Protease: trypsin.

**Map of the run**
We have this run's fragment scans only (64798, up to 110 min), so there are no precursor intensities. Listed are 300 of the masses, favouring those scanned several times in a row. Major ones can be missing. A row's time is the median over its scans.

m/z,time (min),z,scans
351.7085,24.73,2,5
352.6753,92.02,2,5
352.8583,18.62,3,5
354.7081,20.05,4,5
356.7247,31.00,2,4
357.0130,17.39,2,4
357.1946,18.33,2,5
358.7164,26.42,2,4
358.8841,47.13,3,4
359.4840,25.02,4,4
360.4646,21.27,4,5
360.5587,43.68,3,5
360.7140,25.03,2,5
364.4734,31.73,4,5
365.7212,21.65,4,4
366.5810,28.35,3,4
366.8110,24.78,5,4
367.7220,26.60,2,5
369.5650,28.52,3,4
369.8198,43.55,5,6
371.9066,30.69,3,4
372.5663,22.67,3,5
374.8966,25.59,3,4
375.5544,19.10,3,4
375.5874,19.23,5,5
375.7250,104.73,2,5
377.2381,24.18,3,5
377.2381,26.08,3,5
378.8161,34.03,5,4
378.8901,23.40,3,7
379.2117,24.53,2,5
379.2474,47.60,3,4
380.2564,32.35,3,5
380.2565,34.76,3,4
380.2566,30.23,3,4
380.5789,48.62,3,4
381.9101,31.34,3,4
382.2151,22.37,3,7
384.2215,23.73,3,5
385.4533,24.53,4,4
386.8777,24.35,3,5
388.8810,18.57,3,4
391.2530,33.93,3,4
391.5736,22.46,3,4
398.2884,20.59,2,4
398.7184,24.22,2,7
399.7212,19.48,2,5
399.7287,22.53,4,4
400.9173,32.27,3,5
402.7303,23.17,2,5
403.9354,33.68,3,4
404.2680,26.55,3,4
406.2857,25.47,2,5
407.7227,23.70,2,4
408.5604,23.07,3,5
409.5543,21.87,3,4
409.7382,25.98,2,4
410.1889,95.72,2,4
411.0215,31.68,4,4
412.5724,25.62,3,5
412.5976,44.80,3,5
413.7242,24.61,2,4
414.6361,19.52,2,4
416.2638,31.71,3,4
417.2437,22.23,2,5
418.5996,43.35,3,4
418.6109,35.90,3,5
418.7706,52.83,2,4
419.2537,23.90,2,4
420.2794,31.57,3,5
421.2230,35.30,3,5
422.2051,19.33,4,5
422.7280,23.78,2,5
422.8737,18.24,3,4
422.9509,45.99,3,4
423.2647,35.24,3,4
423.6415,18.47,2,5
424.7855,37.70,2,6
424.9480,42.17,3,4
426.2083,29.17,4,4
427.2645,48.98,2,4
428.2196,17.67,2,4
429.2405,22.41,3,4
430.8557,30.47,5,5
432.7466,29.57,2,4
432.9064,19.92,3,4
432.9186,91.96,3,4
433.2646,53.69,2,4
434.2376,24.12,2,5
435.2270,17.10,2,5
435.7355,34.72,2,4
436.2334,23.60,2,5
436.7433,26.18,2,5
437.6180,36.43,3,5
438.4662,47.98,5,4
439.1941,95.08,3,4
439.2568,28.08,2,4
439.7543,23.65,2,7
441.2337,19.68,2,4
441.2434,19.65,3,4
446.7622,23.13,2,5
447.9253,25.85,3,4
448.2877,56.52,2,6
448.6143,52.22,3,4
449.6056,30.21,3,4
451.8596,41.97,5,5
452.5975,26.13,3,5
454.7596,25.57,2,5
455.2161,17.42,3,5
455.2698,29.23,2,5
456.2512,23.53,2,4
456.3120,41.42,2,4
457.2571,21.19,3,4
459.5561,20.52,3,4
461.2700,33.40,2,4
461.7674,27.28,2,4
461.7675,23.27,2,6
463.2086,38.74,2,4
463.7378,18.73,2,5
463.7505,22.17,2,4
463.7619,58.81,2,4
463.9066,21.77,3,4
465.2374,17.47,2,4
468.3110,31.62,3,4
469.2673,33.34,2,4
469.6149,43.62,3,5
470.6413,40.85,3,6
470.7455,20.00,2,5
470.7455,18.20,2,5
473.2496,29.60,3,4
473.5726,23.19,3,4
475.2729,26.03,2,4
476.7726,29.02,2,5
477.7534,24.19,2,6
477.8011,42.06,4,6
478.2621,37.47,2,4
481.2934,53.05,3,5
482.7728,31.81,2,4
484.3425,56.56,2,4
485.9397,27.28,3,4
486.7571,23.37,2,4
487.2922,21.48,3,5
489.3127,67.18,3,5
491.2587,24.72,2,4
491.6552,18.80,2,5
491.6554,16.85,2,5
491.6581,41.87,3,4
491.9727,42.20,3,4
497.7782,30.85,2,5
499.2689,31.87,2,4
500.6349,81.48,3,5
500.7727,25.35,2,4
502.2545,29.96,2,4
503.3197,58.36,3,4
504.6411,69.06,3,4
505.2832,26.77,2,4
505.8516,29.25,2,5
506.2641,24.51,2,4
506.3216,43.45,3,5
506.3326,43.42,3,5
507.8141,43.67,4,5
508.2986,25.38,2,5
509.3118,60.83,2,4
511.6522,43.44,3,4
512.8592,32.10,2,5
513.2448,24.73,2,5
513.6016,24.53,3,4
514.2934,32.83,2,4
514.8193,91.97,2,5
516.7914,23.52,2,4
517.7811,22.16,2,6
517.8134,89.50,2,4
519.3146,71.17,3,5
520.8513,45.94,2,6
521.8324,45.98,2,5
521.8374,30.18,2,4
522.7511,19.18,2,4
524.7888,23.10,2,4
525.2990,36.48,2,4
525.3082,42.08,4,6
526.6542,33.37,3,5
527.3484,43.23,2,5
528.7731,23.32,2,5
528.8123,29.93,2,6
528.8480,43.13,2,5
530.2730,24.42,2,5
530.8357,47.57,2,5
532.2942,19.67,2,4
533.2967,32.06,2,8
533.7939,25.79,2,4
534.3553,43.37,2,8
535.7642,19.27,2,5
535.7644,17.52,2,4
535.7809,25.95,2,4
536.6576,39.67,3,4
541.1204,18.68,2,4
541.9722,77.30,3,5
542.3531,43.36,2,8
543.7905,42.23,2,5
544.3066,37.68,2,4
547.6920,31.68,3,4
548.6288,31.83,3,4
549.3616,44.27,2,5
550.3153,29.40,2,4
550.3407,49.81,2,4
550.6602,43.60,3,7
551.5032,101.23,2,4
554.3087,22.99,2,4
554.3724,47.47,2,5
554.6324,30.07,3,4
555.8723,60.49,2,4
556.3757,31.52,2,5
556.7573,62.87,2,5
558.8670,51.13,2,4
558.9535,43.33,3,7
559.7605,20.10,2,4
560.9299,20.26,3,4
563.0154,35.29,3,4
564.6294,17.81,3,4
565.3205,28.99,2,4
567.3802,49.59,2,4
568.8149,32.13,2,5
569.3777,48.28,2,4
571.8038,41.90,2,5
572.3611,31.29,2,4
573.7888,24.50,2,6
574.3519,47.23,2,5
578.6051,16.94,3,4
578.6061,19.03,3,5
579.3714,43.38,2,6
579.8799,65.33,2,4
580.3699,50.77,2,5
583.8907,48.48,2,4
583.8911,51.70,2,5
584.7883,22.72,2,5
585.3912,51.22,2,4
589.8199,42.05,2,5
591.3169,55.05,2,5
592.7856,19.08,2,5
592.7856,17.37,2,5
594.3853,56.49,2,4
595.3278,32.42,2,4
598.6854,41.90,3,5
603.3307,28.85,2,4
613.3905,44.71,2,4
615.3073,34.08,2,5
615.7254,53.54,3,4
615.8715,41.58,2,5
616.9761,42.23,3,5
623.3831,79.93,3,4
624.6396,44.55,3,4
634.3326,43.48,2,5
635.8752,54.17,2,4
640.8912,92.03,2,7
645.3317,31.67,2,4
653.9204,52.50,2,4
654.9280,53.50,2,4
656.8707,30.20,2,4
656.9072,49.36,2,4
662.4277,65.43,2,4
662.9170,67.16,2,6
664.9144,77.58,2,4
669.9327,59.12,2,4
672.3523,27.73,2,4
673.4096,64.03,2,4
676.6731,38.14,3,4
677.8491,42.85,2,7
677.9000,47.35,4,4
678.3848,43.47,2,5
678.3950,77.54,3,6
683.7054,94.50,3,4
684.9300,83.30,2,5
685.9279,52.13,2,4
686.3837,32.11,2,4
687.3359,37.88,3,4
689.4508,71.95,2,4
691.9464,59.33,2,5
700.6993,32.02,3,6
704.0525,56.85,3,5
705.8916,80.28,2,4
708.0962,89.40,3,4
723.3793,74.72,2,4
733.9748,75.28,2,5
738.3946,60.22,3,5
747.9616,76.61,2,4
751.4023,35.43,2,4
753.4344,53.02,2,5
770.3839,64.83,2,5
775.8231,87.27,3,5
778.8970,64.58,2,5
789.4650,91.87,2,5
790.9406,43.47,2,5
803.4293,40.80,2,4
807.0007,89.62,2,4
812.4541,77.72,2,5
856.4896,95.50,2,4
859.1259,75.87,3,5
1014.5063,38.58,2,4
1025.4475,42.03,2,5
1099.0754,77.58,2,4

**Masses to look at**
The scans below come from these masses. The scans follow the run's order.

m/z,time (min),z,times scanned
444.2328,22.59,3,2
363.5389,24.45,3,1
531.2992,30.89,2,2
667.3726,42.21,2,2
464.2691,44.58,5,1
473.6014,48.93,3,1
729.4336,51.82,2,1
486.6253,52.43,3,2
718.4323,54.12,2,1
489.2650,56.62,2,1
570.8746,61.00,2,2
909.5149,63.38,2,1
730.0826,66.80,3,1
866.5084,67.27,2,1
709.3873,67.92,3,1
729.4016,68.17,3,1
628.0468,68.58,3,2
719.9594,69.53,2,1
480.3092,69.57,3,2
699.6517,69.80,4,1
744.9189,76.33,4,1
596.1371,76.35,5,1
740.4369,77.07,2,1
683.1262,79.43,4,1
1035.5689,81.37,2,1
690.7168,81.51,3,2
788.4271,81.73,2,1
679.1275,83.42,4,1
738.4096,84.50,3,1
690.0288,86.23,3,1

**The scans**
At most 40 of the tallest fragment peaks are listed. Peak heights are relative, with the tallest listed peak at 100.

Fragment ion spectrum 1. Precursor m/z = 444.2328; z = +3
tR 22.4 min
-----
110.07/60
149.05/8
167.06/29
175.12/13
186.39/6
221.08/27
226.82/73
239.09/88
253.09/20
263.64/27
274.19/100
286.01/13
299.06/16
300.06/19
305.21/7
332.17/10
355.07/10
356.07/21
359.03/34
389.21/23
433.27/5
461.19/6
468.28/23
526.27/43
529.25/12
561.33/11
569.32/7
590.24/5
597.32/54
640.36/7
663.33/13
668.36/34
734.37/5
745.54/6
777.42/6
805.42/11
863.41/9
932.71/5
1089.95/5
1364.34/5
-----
Fragment ions: imm(H) at 110.07, y1+ at 175.12, HD internal at 253.09, y4++ at 263.64, y2+ at 274.19, cleaved tag at 305.21, y5++ at 332.17, y3+ at 389.21, AHHD internal at 461.19, b1+ at 468.28, y4+ at 526.27, b6++ at 529.25, a2+ at 569.32, b2+ at 597.32, a3+ at 640.36, y5+ at 663.33, b3+ at 668.36, y6+ at 734.37, a4+ at 777.42, b4+ at 805.42, y7+ at 863.41
Interpretation: (tmtpro)-YEAHHDVR [very strong]

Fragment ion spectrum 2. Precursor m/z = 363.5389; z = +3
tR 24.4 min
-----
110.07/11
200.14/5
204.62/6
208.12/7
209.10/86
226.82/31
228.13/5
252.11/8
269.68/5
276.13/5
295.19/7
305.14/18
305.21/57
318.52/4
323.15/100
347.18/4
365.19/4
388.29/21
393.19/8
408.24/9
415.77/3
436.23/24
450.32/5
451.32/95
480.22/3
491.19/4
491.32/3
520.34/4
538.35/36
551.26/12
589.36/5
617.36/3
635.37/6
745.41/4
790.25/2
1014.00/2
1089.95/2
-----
Fragment ions: imm(H) at 110.07, NL-CO internal at 200.14, b2+ at 209.10, NL internal at 228.13, HN internal at 252.11, y2++ at 269.68, b5++ at 276.13, b3-H2O+ at 305.14, cleaved tag at 305.21, b3+ at 323.15, HNL internal at 365.19, a4+ at 408.24, b4+ at 436.23, y1+ at 451.32, HNLD internal at 480.22, y2-H2O+ at 520.34, y2+ at 538.35, b5+ at 551.26, y3-H2O+ at 635.37
Interpretation: AHNLDSK(tmtpro) [very strong]

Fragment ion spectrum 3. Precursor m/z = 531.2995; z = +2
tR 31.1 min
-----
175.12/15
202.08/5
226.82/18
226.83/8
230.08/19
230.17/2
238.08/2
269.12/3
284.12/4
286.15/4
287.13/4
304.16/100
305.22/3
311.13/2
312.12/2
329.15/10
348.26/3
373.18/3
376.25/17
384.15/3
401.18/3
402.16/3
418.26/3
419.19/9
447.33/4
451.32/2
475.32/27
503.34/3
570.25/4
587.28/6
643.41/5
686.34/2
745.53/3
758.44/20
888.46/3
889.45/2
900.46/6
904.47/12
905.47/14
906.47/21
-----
Fragment ions: y1+ at 175.12, PAN(deam) internal at 284.12, y2-H2O+ at 286.15, y2-NH3+ at 287.13, y2+ at 304.16, cleaved tag at 305.22, a1+ at 348.26, b1+ at 376.25, y3-H2O+ at 401.18, y3-NH3+ at 402.16, y3+ at 419.19, a2+ at 447.33, b2+ at 475.32, y5-NH3+ at 570.25, y5+ at 587.28, b4+ at 643.41, y6+ at 686.34, b5+ at 758.44
Interpretation: (tmtpro)-AVPAN(deam)ER [very strong]

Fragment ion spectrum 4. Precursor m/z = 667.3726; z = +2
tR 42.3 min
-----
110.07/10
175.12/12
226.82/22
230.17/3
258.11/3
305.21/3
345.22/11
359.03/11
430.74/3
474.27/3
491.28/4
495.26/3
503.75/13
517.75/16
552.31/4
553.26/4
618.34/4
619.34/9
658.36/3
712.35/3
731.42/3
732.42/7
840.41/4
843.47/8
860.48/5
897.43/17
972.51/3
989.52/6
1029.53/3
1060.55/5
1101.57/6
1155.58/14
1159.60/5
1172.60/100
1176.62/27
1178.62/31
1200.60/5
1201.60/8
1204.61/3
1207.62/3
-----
Fragment ions: y1+ at 175.12, cleaved tag at 305.21, y3+ at 345.22, y4+ at 474.27, b2+ at 491.28, b3+ at 619.34, precursor-H2O++ at 658.36, b4+ at 732.42, y7+ at 843.47, b5+ at 860.48, y8+ at 972.51, b6+ at 989.52, b7+ at 1060.55
Interpretation: (tmtpro)-GEQLQEAVR [very strong]

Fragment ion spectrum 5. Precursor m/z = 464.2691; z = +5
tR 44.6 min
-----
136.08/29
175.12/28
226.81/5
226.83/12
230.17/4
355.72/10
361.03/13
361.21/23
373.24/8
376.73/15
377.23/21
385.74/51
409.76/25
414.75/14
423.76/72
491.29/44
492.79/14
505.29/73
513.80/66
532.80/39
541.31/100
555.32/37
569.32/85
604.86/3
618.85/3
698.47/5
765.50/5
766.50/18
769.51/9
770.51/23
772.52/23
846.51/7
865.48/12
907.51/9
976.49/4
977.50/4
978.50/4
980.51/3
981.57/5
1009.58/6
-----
Fragment ions: imm(Y) at 136.08, y1+ at 175.12, y9+++ at 361.21, b5++ at 373.24, y6-H2O++ at 376.73, y6-NH3++ at 377.23, y6++ at 385.74, b6-H2O++ at 414.75, b6++ at 423.76, y8++ at 492.79, b7++ at 505.29, y9-NH3++ at 532.80, y9++ at 541.31, b8++ at 569.32, b9++ at 618.85, b6+ at 846.51, a7+ at 981.57, b7+ at 1009.58
Interpretation: (tmtpro)-RVGGATYQVPVDVRPSRR [strong]

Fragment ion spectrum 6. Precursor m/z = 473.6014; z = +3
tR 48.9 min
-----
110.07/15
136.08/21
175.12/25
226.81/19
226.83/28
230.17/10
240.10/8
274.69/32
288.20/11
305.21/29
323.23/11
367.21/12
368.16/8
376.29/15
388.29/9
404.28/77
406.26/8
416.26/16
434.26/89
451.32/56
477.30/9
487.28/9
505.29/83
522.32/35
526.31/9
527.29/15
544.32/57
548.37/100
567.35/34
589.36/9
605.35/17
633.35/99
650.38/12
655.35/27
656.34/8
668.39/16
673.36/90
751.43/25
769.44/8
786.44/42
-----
Fragment ions: y1+ at 175.12, y2+ at 288.20, cleaved tag at 305.21, a1+ at 406.26, y3+ at 416.26, b1+ at 434.26, a2+ at 477.30, b2-H2O+ at 487.28, b2+ at 505.29, y4-H2O+ at 526.31, y4-NH3+ at 527.29, y4+ at 544.32, a3+ at 605.35, b3+ at 633.35, y5-H2O+ at 655.35, y5-NH3+ at 656.34, y5+ at 673.36, y6+ at 786.44
Interpretation: (tmtpro)-EAQIEQQLR [very strong]

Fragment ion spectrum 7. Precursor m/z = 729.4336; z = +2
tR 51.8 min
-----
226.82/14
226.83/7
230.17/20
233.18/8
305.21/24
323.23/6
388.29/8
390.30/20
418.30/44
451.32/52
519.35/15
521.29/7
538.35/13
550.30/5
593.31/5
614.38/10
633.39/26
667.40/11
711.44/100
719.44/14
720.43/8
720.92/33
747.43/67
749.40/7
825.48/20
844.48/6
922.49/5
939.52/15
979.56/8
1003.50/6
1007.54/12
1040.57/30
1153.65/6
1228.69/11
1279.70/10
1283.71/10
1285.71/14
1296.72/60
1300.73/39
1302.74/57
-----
Fragment ions: cleaved tag at 305.21, a1+ at 390.30, b1+ at 418.30, y1+ at 451.32, b2+ at 519.35, y2+ at 614.38, b3+ at 633.39, y3+ at 711.44, a4+ at 719.44, precursor-H2O++ at 720.43, precursor-NH3++ at 720.92, b4+ at 747.43, y4+ at 825.48, b5+ at 844.48, y5-NH3+ at 922.49, y5+ at 939.52, a6+ at 979.56, b6+ at 1007.54, y6+ at 1040.57
Interpretation: (tmtpro)-LTNNPYK(tmtpro) [very strong]

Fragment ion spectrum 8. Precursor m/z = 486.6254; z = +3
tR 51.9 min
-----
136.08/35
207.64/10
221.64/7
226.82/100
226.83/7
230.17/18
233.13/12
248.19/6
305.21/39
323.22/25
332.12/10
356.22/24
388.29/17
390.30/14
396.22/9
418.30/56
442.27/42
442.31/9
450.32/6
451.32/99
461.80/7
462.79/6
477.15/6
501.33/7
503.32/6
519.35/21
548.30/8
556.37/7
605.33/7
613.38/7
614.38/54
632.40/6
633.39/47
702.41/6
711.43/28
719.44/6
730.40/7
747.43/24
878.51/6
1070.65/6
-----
Same neutral mass as scan 7, in a different charge state and at about the same time. The peaks in common include that scan's b1+, b2+, b3+, b4+, y1+, y2+ and y3+.
Fragment ions: imm(Y) at 136.08, cleaved tag at 305.21, y3++ at 356.22, a1+ at 390.30, b1+ at 418.30, y1+ at 451.32, b2-H2O+ at 501.33, b2+ at 519.35, y2+ at 614.38, b3+ at 633.39, y3+ at 711.43, a4+ at 719.44, b4-NH3+ at 730.40, b4+ at 747.43
Interpretation: (tmtpro)-LTNNPYK(tmtpro) [very strong]

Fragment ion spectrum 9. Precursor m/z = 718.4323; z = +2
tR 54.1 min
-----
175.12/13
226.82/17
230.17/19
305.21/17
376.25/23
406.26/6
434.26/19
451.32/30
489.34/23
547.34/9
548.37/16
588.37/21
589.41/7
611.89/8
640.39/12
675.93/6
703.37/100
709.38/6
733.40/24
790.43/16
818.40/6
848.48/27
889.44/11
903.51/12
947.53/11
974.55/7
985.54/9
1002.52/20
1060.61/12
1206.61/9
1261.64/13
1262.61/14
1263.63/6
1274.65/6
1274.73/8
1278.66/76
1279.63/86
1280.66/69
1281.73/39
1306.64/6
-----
Fragment ions: cleaved tag at 305.21, b1+ at 376.25, y1+ at 451.32, b2+ at 489.34, y2+ at 588.37, y5+ at 947.53, b6+ at 985.54, y6+ at 1060.61
Interpretation: (tmtpro)-ALVEMHK(tmtpro) [strong]

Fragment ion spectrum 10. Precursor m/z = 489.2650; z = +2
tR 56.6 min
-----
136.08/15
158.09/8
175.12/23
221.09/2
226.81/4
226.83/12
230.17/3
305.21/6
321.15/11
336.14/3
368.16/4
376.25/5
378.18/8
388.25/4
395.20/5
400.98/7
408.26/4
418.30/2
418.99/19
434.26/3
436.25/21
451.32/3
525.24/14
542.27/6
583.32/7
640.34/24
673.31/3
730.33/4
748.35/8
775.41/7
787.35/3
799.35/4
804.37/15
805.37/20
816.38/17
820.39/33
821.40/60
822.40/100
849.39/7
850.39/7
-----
Fragment ions: none made
Interpretation: no peptide assigned

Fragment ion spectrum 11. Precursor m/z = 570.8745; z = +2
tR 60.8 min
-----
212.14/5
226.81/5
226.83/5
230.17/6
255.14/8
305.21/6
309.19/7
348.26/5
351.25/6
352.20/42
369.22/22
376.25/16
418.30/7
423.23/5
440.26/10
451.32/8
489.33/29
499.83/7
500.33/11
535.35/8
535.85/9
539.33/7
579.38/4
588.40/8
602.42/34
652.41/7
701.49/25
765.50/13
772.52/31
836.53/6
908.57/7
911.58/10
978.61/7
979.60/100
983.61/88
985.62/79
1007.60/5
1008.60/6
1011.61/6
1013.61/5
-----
Fragment ions: y2-NH3+ at 255.14, cleaved tag at 305.21, a1+ at 348.26, y3-NH3+ at 352.20, y3+ at 369.22, b1+ at 376.25, y4-NH3+ at 423.23, y4+ at 440.26, b2+ at 489.33, y5+ at 539.33, b3+ at 602.42, y6+ at 652.41, b4+ at 701.49, y7+ at 765.50, b5+ at 772.52
Interpretation: (tmtpro)-ALIVAPPR [very strong]

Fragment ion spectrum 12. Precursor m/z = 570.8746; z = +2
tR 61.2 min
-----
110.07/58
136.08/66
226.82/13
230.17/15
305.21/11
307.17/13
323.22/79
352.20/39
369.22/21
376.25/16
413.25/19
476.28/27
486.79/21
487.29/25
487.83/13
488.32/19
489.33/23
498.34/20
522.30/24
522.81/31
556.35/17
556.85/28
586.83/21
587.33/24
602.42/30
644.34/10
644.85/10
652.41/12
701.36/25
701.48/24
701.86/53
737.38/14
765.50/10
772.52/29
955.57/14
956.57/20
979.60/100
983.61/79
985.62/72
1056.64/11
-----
Same precursor as scan 11 and at about the same time. Shared peaks include scan 11's b1+, b2+, b3+, b4+, b5+, y3+, y6+ and y7+.
Fragment ions: cleaved tag at 305.21, y3-NH3+ at 352.20, y3+ at 369.22, b1+ at 376.25, b2+ at 489.33, y5-NH3+ at 522.30, b3+ at 602.42, y6+ at 652.41, b4+ at 701.48, y7+ at 765.50, b5+ at 772.52
Interpretation: (tmtpro)-ALIVAPPR [very strong]

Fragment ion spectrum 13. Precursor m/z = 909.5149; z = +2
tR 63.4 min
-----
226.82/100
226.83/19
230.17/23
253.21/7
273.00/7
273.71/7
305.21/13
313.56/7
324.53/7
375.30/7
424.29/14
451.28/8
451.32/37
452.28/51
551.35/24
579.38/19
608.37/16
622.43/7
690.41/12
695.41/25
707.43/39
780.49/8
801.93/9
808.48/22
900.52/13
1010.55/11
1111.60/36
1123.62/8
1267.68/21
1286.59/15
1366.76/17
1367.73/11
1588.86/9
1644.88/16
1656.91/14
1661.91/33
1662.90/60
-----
Fragment ions: cleaved tag at 305.21, a1+ at 424.29, y1+ at 451.32, b1+ at 452.28, b2+ at 551.35, y2+ at 579.38, b3+ at 608.37, y3-NH3+ at 690.41, b4+ at 695.41, y3+ at 707.43, a5+ at 780.49, b5+ at 808.48, precursor-H2O++ at 900.52, y6+ at 1010.55, b8+ at 1111.60, y7+ at 1123.62, y9+ at 1267.68, y10+ at 1366.76, b10+ at 1367.73
Interpretation: (tmtpro)-FVGSLTSDQQK(tmtpro) [very strong]

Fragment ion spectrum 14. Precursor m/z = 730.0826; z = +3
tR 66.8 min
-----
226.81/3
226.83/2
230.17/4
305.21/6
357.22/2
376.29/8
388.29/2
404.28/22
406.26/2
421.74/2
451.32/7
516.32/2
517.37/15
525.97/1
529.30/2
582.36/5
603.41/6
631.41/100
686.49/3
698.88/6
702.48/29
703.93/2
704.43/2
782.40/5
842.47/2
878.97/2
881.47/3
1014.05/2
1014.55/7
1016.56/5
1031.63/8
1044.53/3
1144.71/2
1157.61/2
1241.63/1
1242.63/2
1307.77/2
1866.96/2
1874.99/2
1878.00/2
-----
Fragment ions: cleaved tag at 305.21, b1+ at 406.26, y1+ at 451.32, y6++ at 516.32, y9++ at 703.93, y9++ M+1 at 704.43, b4+ at 782.40, b5+ at 881.47, y6+ at 1031.63, b6+ at 1044.53, y7+ at 1144.71, b7+ at 1157.61, y8+ at 1307.77
Interpretation: (tmtpro)-TFNDVYIPNVNRK(tmtpro) [strong]

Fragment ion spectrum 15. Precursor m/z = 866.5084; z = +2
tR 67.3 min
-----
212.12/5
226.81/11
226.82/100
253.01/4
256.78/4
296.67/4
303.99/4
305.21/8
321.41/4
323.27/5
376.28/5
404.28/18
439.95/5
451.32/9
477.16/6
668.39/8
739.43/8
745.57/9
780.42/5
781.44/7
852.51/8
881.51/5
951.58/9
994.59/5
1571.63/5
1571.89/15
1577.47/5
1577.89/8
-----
Fragment ions: cleaved tag at 305.21, a1+ at 376.28, b1+ at 404.28, y1+ at 451.32, b3+ at 668.39, b4+ at 739.43, y5+ at 781.44, b5+ at 852.51, b6+ at 951.58
Interpretation: (tmtpro)-VYTAIVSGGEK(tmtpro) [very strong]

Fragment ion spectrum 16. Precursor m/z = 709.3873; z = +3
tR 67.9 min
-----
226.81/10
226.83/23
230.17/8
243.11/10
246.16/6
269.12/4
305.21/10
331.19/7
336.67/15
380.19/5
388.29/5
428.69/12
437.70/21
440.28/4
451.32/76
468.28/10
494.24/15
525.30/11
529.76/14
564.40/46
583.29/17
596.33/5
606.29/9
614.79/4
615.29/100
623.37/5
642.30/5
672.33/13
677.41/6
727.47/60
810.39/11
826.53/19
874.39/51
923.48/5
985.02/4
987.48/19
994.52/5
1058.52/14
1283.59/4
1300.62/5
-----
Fragment ions: ANG internal at 243.11, cleaved tag at 305.21, a1+ at 440.28, y1+ at 451.32, b1+ at 468.28, b2+ at 525.30, y2+ at 564.40, b3+ at 672.33, y3+ at 727.47, b5-CH4SO+ at 810.39, y4+ at 826.53, b5+ at 874.39, b6-CH4SO+ at 923.48, b6+ at 987.48, b7-CH4SO+ at 994.52, b7+ at 1058.52, b10-NH3+ at 1283.59, b10+ at 1300.62
Interpretation: (tmtpro)-YGM(ox)SDLANGAVYIK(tmtpro) [very strong]

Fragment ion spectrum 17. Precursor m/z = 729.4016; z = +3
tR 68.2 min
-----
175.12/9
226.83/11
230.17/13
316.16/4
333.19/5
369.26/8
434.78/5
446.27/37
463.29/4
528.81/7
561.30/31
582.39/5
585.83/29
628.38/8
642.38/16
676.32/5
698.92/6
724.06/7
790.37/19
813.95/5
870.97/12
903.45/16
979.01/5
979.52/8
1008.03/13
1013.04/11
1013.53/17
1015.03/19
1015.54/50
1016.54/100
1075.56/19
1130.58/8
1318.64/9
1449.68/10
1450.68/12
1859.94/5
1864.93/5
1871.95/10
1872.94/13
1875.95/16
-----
Fragment ions: y1+ at 175.12, y3-NH3+ at 316.16, y3+ at 333.19, b1++ at 369.26, b2++ at 434.78, y4+ at 446.27, b3++ at 463.29, b4++ at 528.81, y5+ at 561.30, b5++ at 585.83, b6++ at 642.38, y6+ at 676.32, b7++ at 698.92, y7+ at 790.37, b10++ at 870.97, y8+ at 903.45, y9+ at 1016.54, y10+ at 1130.58, y12+ at 1318.64, y13+ at 1449.68, y13+ M+1 at 1450.68
Interpretation: (tmtpro)-K(tmtpro)MGMNIINDDITGR [very strong]

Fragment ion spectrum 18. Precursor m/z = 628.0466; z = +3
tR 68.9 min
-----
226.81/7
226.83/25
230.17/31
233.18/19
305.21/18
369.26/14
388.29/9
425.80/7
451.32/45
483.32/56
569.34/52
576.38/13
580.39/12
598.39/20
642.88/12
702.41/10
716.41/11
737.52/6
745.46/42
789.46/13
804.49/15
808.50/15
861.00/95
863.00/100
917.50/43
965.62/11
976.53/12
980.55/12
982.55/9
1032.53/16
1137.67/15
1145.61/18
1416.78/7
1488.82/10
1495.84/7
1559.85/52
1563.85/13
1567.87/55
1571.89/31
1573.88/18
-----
Fragment ions: cleaved tag at 305.21, b1++ at 369.26, b2++ at 425.80, y1+ at 451.32, b3++ at 483.32, b5++ at 569.34, y2+ at 598.39, b6++ at 642.88, b7++ at 716.41, b1+ at 737.52, y3+ at 745.46, y5+ at 917.50, b3+ at 965.62, y6+ at 1032.53, b5+ at 1137.67, y7+ at 1145.61
Interpretation: (tmtpro)-K(tmtpro)IDGDFFK(tmtpro) [very strong]

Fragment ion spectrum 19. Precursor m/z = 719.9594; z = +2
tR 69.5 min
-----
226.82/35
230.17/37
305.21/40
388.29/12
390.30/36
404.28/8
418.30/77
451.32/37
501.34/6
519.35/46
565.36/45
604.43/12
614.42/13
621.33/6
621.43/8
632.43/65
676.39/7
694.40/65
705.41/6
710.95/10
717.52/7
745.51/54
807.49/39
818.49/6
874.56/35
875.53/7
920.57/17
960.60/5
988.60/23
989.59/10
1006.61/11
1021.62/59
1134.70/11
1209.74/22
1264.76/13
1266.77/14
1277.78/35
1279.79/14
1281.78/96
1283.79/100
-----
Fragment ions: cleaved tag at 305.21, a1+ at 390.30, b1+ at 418.30, y1+ at 451.32, b2-H2O+ at 501.34, b2+ at 519.35, y2+ at 565.36, a3+ at 604.43, b3-H2O+ at 614.42, b3+ at 632.43, y3-H2O+ at 676.39, y3+ at 694.40, precursor-H2O++ at 710.95, a4+ at 717.52, b4+ at 745.51, y4+ at 807.49, b5+ at 874.56, y5+ at 920.57, a6+ at 960.60, b6+ at 988.60, y6+ at 1021.62
Interpretation: (tmtpro)-ITLIENK(tmtpro) [very strong]

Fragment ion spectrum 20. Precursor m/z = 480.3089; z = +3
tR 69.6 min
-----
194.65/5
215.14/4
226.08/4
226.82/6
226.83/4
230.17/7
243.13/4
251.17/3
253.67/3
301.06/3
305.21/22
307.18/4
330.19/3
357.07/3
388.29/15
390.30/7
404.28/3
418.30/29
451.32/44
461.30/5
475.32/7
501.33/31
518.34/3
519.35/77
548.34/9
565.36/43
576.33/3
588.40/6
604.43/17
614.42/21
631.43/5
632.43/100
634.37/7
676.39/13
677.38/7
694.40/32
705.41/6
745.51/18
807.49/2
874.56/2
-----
Same neutral mass as scan 19, at another charge and at about the same time. Recurring here: that scan's b2+, b3+, b4+, b5+, y1+, y2+, y3+ and y4+.
Fragment ions: TL internal at 215.14, IE internal at 243.13, cleaved tag at 305.21, a1+ at 390.30, b1+ at 418.30, y1+ at 451.32, b2-H2O+ at 501.33, b2+ at 519.35, y2-NH3+ at 548.34, y2+ at 565.36, a3+ at 604.43, b3-H2O+ at 614.42, b3+ at 632.43, y3-H2O+ at 676.39, y3-NH3+ at 677.38, y3+ at 694.40, b4+ at 745.51, y4+ at 807.49, b5+ at 874.56
Interpretation: (tmtpro)-ITLIENK(tmtpro) [very strong]

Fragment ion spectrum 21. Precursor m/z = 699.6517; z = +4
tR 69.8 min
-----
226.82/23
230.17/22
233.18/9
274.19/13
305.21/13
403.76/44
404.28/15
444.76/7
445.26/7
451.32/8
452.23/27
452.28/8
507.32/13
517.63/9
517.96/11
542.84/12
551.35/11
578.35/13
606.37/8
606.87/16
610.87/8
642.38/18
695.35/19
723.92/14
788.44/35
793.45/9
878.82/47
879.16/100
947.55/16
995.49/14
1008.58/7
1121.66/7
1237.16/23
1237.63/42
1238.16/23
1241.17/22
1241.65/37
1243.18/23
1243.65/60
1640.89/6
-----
Fragment ions: cleaved tag at 305.21, y4++ at 403.76, b1+ at 452.28, b3++ at 507.32, b4++ at 542.84, b5++ at 578.35, b6++ at 606.87, y8++ at 610.87, b7++ at 642.38, b8++ at 723.92, b9++ at 788.44, y6+ at 1008.58, y7+ at 1121.66, y12+ at 1640.89
Interpretation: (tmtpro)-FK(tmtpro)EAAGAYEVLSDAQK(tmtpro)R [very strong]

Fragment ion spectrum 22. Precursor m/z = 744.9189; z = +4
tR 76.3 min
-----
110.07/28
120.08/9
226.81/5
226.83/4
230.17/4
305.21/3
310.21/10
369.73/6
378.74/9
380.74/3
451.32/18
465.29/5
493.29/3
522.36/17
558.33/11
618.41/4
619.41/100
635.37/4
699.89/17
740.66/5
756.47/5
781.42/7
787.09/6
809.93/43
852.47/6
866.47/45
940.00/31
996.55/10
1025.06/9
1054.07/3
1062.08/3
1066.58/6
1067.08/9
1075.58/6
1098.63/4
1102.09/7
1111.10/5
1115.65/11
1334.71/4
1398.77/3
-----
Fragment ions: imm(H) at 110.07, imm(F) at 120.08, cleaved tag at 305.21, y3++ at 310.21, y4++ at 378.74, b4++ at 380.74, y1+ at 451.32, y7++ at 493.29, y2+ at 522.36, b7++ at 558.33, y3+ at 619.41, b9++ at 635.37, b10++ at 699.89, precursor-NH3++++ at 740.66, y4+ at 756.47, b11++ at 781.42, b12++ at 809.93, b13++ at 866.47, b14++ at 940.00, b15++ at 996.55, b16++ at 1025.06, b17-H2O++ at 1066.58, b17-H2O++ M+1 at 1067.08, b17++ at 1075.58, b18-H2O++ at 1102.09, b18++ at 1111.10, b7+ at 1115.65, b10+ at 1398.77
Interpretation: (tmtpro)-ALRDQLNPGEYGLFLGTAHPAK(tmtpro) [very strong]

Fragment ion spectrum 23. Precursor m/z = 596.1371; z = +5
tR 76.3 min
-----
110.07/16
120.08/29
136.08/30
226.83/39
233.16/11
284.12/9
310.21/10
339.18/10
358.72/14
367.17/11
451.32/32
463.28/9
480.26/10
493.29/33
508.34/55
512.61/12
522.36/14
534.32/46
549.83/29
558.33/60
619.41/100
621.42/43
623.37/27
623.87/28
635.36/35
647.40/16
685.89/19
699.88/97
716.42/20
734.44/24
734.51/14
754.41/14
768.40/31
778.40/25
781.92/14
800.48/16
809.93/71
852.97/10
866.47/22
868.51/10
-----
The same neutral mass as scan 22, in a different charge state and at about the same time. The peaks in common include scan 22's b10++, b12++, b13++, y1+, y2+, y3+, y3++ and y7++.
Fragment ions: imm(H) at 110.07, imm(F) at 120.08, imm(Y) at 136.08, PGE internal at 284.12, y3++ at 310.21, GTAH internal at 367.17, y1+ at 451.32, y7++ at 493.29, y2+ at 522.36, y8++ at 549.83, b7++ at 558.33, y3+ at 619.41, y9++ at 623.37, y9++ M+1 at 623.87, b9++ at 635.36, b10++ at 699.88, b12++ at 809.93, b13++ at 866.47
Interpretation: (tmtpro)-ALRDQLNPGEYGLFLGTAHPAK(tmtpro) [strong]
Likely interfering peptide: (tmtpro)-GTAISLVEAHDHLLLGK(tmtpro) [z=4] - b2+ at 463.28, y2+ at 508.34, b3+ at 534.32, y3+ at 621.42, b4+ at 647.40, b5+ at 734.44, y4+ at 734.51

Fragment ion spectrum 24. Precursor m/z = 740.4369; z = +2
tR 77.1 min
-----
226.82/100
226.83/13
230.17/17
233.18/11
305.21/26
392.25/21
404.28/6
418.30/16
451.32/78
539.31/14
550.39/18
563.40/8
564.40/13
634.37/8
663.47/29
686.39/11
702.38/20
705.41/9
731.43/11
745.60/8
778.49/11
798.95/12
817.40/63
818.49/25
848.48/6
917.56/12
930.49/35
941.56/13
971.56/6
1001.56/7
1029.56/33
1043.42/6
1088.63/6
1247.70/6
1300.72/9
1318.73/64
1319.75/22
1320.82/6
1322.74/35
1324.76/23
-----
Fragment ions: cleaved tag at 305.21, b1+ at 392.25, y1+ at 451.32, b2+ at 539.31, y2+ at 550.39, y3+ at 663.47, b3+ at 702.38, precursor-H2O++ at 731.43, y4+ at 778.49, b4+ at 817.40, b5+ at 930.49, y5+ at 941.56, a6+ at 1001.56, b6+ at 1029.56, y6+ at 1088.63
Interpretation: (tmtpro)-SFYDLVK(tmtpro) [very strong]

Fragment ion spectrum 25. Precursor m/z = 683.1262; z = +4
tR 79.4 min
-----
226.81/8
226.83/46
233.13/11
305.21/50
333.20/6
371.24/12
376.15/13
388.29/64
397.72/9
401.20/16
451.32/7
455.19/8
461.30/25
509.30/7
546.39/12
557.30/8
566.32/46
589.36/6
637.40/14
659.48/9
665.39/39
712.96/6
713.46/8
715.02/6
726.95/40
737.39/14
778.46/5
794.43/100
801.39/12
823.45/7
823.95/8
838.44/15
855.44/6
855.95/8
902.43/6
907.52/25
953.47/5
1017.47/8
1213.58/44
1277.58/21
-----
Fragment ions: cleaved tag at 305.21, y3+ at 371.24, PYD internal at 376.15, y7++ at 401.20, b2+ at 509.30, LK(tmtpro) internal at 546.39, y5+ at 557.30, b3+ at 566.32, a4+ at 637.40, LLK(tmtpro) internal at 659.48, b4+ at 665.39, b8++ at 726.95, y7-CH4SO+ at 737.39, b5+ at 794.43, y7+ at 801.39, y12-CH4SO++ at 823.45, y12-CH4SO++ M+1 at 823.95, y8-CH4SO+ at 838.44, y12++ at 855.44, y12++ M+1 at 855.95, y8+ at 902.43, b6+ at 907.52, y9-CH4SO+ at 953.47, y9+ at 1017.47, y11-CH4SO+ at 1213.58, y11+ at 1277.58
Interpretation: (tmtpro)-GFGVELLK(tmtpro)PYDTPM(ox)GEPVR [very strong]

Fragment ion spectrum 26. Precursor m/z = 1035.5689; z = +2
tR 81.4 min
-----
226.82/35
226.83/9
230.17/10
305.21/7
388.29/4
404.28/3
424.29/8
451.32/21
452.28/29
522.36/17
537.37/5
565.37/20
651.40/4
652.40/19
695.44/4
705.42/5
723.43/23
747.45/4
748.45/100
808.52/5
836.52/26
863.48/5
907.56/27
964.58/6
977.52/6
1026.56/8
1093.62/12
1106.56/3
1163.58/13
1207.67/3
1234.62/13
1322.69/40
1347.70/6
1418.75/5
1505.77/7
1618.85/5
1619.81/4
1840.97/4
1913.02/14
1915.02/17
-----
Fragment ions: cleaved tag at 305.21, a1+ at 424.29, y1+ at 451.32, b1+ at 452.28, y2+ at 522.36, a2+ at 537.37, b2+ at 565.37, y3+ at 651.40, b3+ at 652.40, a4+ at 695.44, b4-H2O+ at 705.42, b4+ at 723.43, y4+ at 748.45, a5+ at 808.52, b5+ at 836.52, y5+ at 863.48, b6+ at 907.56, b7+ at 964.58, y6+ at 977.52, precursor-H2O++ at 1026.56, b8+ at 1093.62, y7+ at 1106.56, y8+ at 1163.58, b9+ at 1207.67, y9+ at 1234.62, b10+ at 1322.69, y10+ at 1347.70, y11+ at 1418.75, y12+ at 1505.77, y13+ at 1618.85, b13+ at 1619.81
Interpretation: (tmtpro)-FLSALAGENDPEAK(tmtpro) [very strong]

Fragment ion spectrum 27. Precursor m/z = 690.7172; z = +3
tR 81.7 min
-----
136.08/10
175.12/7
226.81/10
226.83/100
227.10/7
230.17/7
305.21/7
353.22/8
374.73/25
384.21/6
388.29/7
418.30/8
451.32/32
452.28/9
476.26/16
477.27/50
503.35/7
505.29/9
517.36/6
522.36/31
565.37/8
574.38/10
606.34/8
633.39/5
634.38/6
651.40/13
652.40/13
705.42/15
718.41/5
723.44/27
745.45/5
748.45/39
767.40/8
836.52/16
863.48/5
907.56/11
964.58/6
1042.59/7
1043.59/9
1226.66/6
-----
The same neutral mass as scan 26, in a different charge state and at about the same time. Shared peaks include that scan's b5+, b6+, b7+, y1+, y2+, y3+, y4+ and y5+.
Fragment ions: PE internal at 227.10, cleaved tag at 305.21, y4++ at 374.73, y1+ at 451.32, b1+ at 452.28, y2+ at 522.36, b2+ at 565.37, y3-H2O+ at 633.39, b3-H2O+ at 634.38, y3+ at 651.40, b3+ at 652.40, b4-H2O+ at 705.42, b4+ at 723.44, y4+ at 748.45, b5+ at 836.52, y5+ at 863.48, b6+ at 907.56, b7+ at 964.58
Interpretation: (tmtpro)-FLSALAGENDPEAK(tmtpro) [very strong]

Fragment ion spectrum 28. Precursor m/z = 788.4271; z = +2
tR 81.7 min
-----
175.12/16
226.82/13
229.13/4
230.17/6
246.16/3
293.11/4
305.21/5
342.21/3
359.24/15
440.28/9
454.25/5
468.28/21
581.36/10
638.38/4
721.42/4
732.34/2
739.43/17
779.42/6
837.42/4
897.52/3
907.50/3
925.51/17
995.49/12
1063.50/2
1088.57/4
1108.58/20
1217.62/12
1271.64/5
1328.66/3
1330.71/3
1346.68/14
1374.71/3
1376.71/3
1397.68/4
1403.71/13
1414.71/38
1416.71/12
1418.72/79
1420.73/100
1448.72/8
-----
Fragment ions: y1+ at 175.12, y2-NH3+ at 229.13, y2+ at 246.16, cleaved tag at 305.21, y3-NH3+ at 342.21, y3+ at 359.24, a1+ at 440.28, b1+ at 468.28, b2+ at 581.36, b3+ at 638.38, b4-H2O+ at 721.42, b4+ at 739.43, precursor-H2O++ at 779.42, y6+ at 837.42, a5+ at 897.52, b5-H2O+ at 907.50, b5+ at 925.51, y8+ at 995.49, b6+ at 1088.57, y9+ at 1108.58, b7+ at 1217.62, b8+ at 1330.71
Interpretation: (tmtpro)-YLGTWYEIAR [very strong]

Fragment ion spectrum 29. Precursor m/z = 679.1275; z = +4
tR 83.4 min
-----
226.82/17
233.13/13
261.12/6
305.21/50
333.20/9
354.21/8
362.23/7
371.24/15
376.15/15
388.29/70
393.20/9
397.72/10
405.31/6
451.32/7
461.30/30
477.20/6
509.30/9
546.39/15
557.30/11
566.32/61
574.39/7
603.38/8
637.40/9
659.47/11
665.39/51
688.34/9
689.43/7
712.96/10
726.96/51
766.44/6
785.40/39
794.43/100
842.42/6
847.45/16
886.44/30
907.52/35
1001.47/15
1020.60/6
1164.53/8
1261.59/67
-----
Compared with scan 25, the neutral mass is about 15.99 Da lighter. Shared peaks include scan 25's b2+, b3+, b4+, b5+, b6+, b8++, y3+ and y5+. Shifted by that mass, divided by the ion's charge: scan 25's y7+ to 785.40, y7++ to 393.20, y8+ to 886.44, y9+ to 1001.47, y11+ to 1261.59.
Fragment ions: PY-CO internal at 233.13, PY internal at 261.12, cleaved tag at 305.21, y3-NH3+ at 354.21, b1+ at 362.23, y3+ at 371.24, PYD internal at 376.15, y7++ at 393.20, PYDT internal at 477.20, b2+ at 509.30, LK(tmtpro) internal at 546.39, y5+ at 557.30, b3+ at 566.32, a4+ at 637.40, LLK(tmtpro) internal at 659.47, b4+ at 665.39, y6+ at 688.34, b8++ at 726.96, a5+ at 766.44, y7+ at 785.40, b5+ at 794.43, y12++ at 847.45, y8+ at 886.44, b6+ at 907.52, y9+ at 1001.47, b7+ at 1020.60, y10+ at 1164.53, y11+ at 1261.59
Interpretation: (tmtpro)-GFGVELLK(tmtpro)PYDTPMGEPVR [very strong]

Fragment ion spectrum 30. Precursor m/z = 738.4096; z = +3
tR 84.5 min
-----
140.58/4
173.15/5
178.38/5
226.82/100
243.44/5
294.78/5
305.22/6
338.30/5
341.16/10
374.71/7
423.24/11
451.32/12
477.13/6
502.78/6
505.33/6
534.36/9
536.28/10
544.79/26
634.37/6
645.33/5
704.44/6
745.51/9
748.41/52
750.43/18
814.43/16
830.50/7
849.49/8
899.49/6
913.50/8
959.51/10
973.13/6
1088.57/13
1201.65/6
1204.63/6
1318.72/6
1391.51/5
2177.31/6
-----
Fragment ions: cleaved tag at 305.22, PWG internal at 341.16, y1+ at 451.32, b2+ at 505.33, y2-CH4SO+ at 534.36, b3+ at 634.37, b4+ at 748.41, y4-CH4SO+ at 750.43, y4+ at 814.43, y5-CH4SO+ at 849.49, y5+ at 913.50, b7+ at 1088.57, b8+ at 1201.65
Interpretation: (tmtpro)-SLENPWGLVVSEM(ox)K(tmtpro) [very strong]

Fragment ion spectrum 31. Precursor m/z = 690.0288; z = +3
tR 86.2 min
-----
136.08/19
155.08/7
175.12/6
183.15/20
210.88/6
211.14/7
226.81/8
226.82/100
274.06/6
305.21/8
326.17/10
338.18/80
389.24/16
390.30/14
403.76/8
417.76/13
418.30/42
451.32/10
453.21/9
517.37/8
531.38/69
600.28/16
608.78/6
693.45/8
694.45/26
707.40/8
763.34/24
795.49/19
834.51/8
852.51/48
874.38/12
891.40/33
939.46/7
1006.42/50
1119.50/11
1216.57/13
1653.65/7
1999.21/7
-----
Fragment ions: imm(Y) at 136.08, GP internal at 155.08, y1+ at 175.12, PI-CO internal at 183.15, PI internal at 211.14, cleaved tag at 305.21, PID internal at 326.17, y2+ at 338.18, a1+ at 390.30, b1+ at 418.30, y3+ at 453.21, b2+ at 531.38, y4+ at 600.28, y9++ at 608.78, b3+ at 694.45, y5+ at 763.34, b4+ at 795.49, b5-H2O+ at 834.51, b5+ at 852.51, y6-NH3+ at 874.38, y6+ at 891.40, y7+ at 1006.42, y8+ at 1119.50, y9+ at 1216.57
Interpretation: (tmtpro)-IIYTGPIDQYFDYR [very strong]

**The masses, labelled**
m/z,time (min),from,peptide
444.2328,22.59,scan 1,(tmtpro)-YEAHHDVR
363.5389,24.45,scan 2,AHNLDSK(tmtpro)
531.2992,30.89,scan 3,(tmtpro)-AVPAN(deam)ER
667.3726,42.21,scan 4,(tmtpro)-GEQLQEAVR
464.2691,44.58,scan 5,(tmtpro)-RVGGATYQVPVDVRPSRR
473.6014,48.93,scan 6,(tmtpro)-EAQIEQQLR
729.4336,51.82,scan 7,(tmtpro)-LTNNPYK(tmtpro)
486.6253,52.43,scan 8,(tmtpro)-LTNNPYK(tmtpro)
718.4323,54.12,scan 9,(tmtpro)-ALVEMHK(tmtpro)
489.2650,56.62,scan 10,unknown
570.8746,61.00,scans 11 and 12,(tmtpro)-ALIVAPPR
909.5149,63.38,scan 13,(tmtpro)-FVGSLTSDQQK(tmtpro)
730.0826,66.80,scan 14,(tmtpro)-TFNDVYIPNVNRK(tmtpro)
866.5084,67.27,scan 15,(tmtpro)-VYTAIVSGGEK(tmtpro)
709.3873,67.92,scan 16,(tmtpro)-YGM(ox)SDLANGAVYIK(tmtpro)
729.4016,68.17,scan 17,(tmtpro)-K(tmtpro)MGMNIINDDITGR
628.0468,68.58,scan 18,(tmtpro)-K(tmtpro)IDGDFFK(tmtpro)
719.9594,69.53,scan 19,(tmtpro)-ITLIENK(tmtpro)
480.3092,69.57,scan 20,(tmtpro)-ITLIENK(tmtpro)
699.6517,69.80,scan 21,(tmtpro)-FK(tmtpro)EAAGAYEVLSDAQK(tmtpro)R
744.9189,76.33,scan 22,(tmtpro)-ALRDQLNPGEYGLFLGTAHPAK(tmtpro)
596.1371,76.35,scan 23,(tmtpro)-ALRDQLNPGEYGLFLGTAHPAK(tmtpro)
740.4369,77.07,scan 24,(tmtpro)-SFYDLVK(tmtpro)
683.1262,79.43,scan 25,(tmtpro)-GFGVELLK(tmtpro)PYDTPM(ox)GEPVR
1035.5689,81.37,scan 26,(tmtpro)-FLSALAGENDPEAK(tmtpro)
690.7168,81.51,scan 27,(tmtpro)-FLSALAGENDPEAK(tmtpro)
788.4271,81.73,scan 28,(tmtpro)-YLGTWYEIAR
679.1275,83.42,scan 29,(tmtpro)-GFGVELLK(tmtpro)PYDTPMGEPVR
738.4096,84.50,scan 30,(tmtpro)-SLENPWGLVVSEM(ox)K(tmtpro)
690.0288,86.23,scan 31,(tmtpro)-IIYTGPIDQYFDYR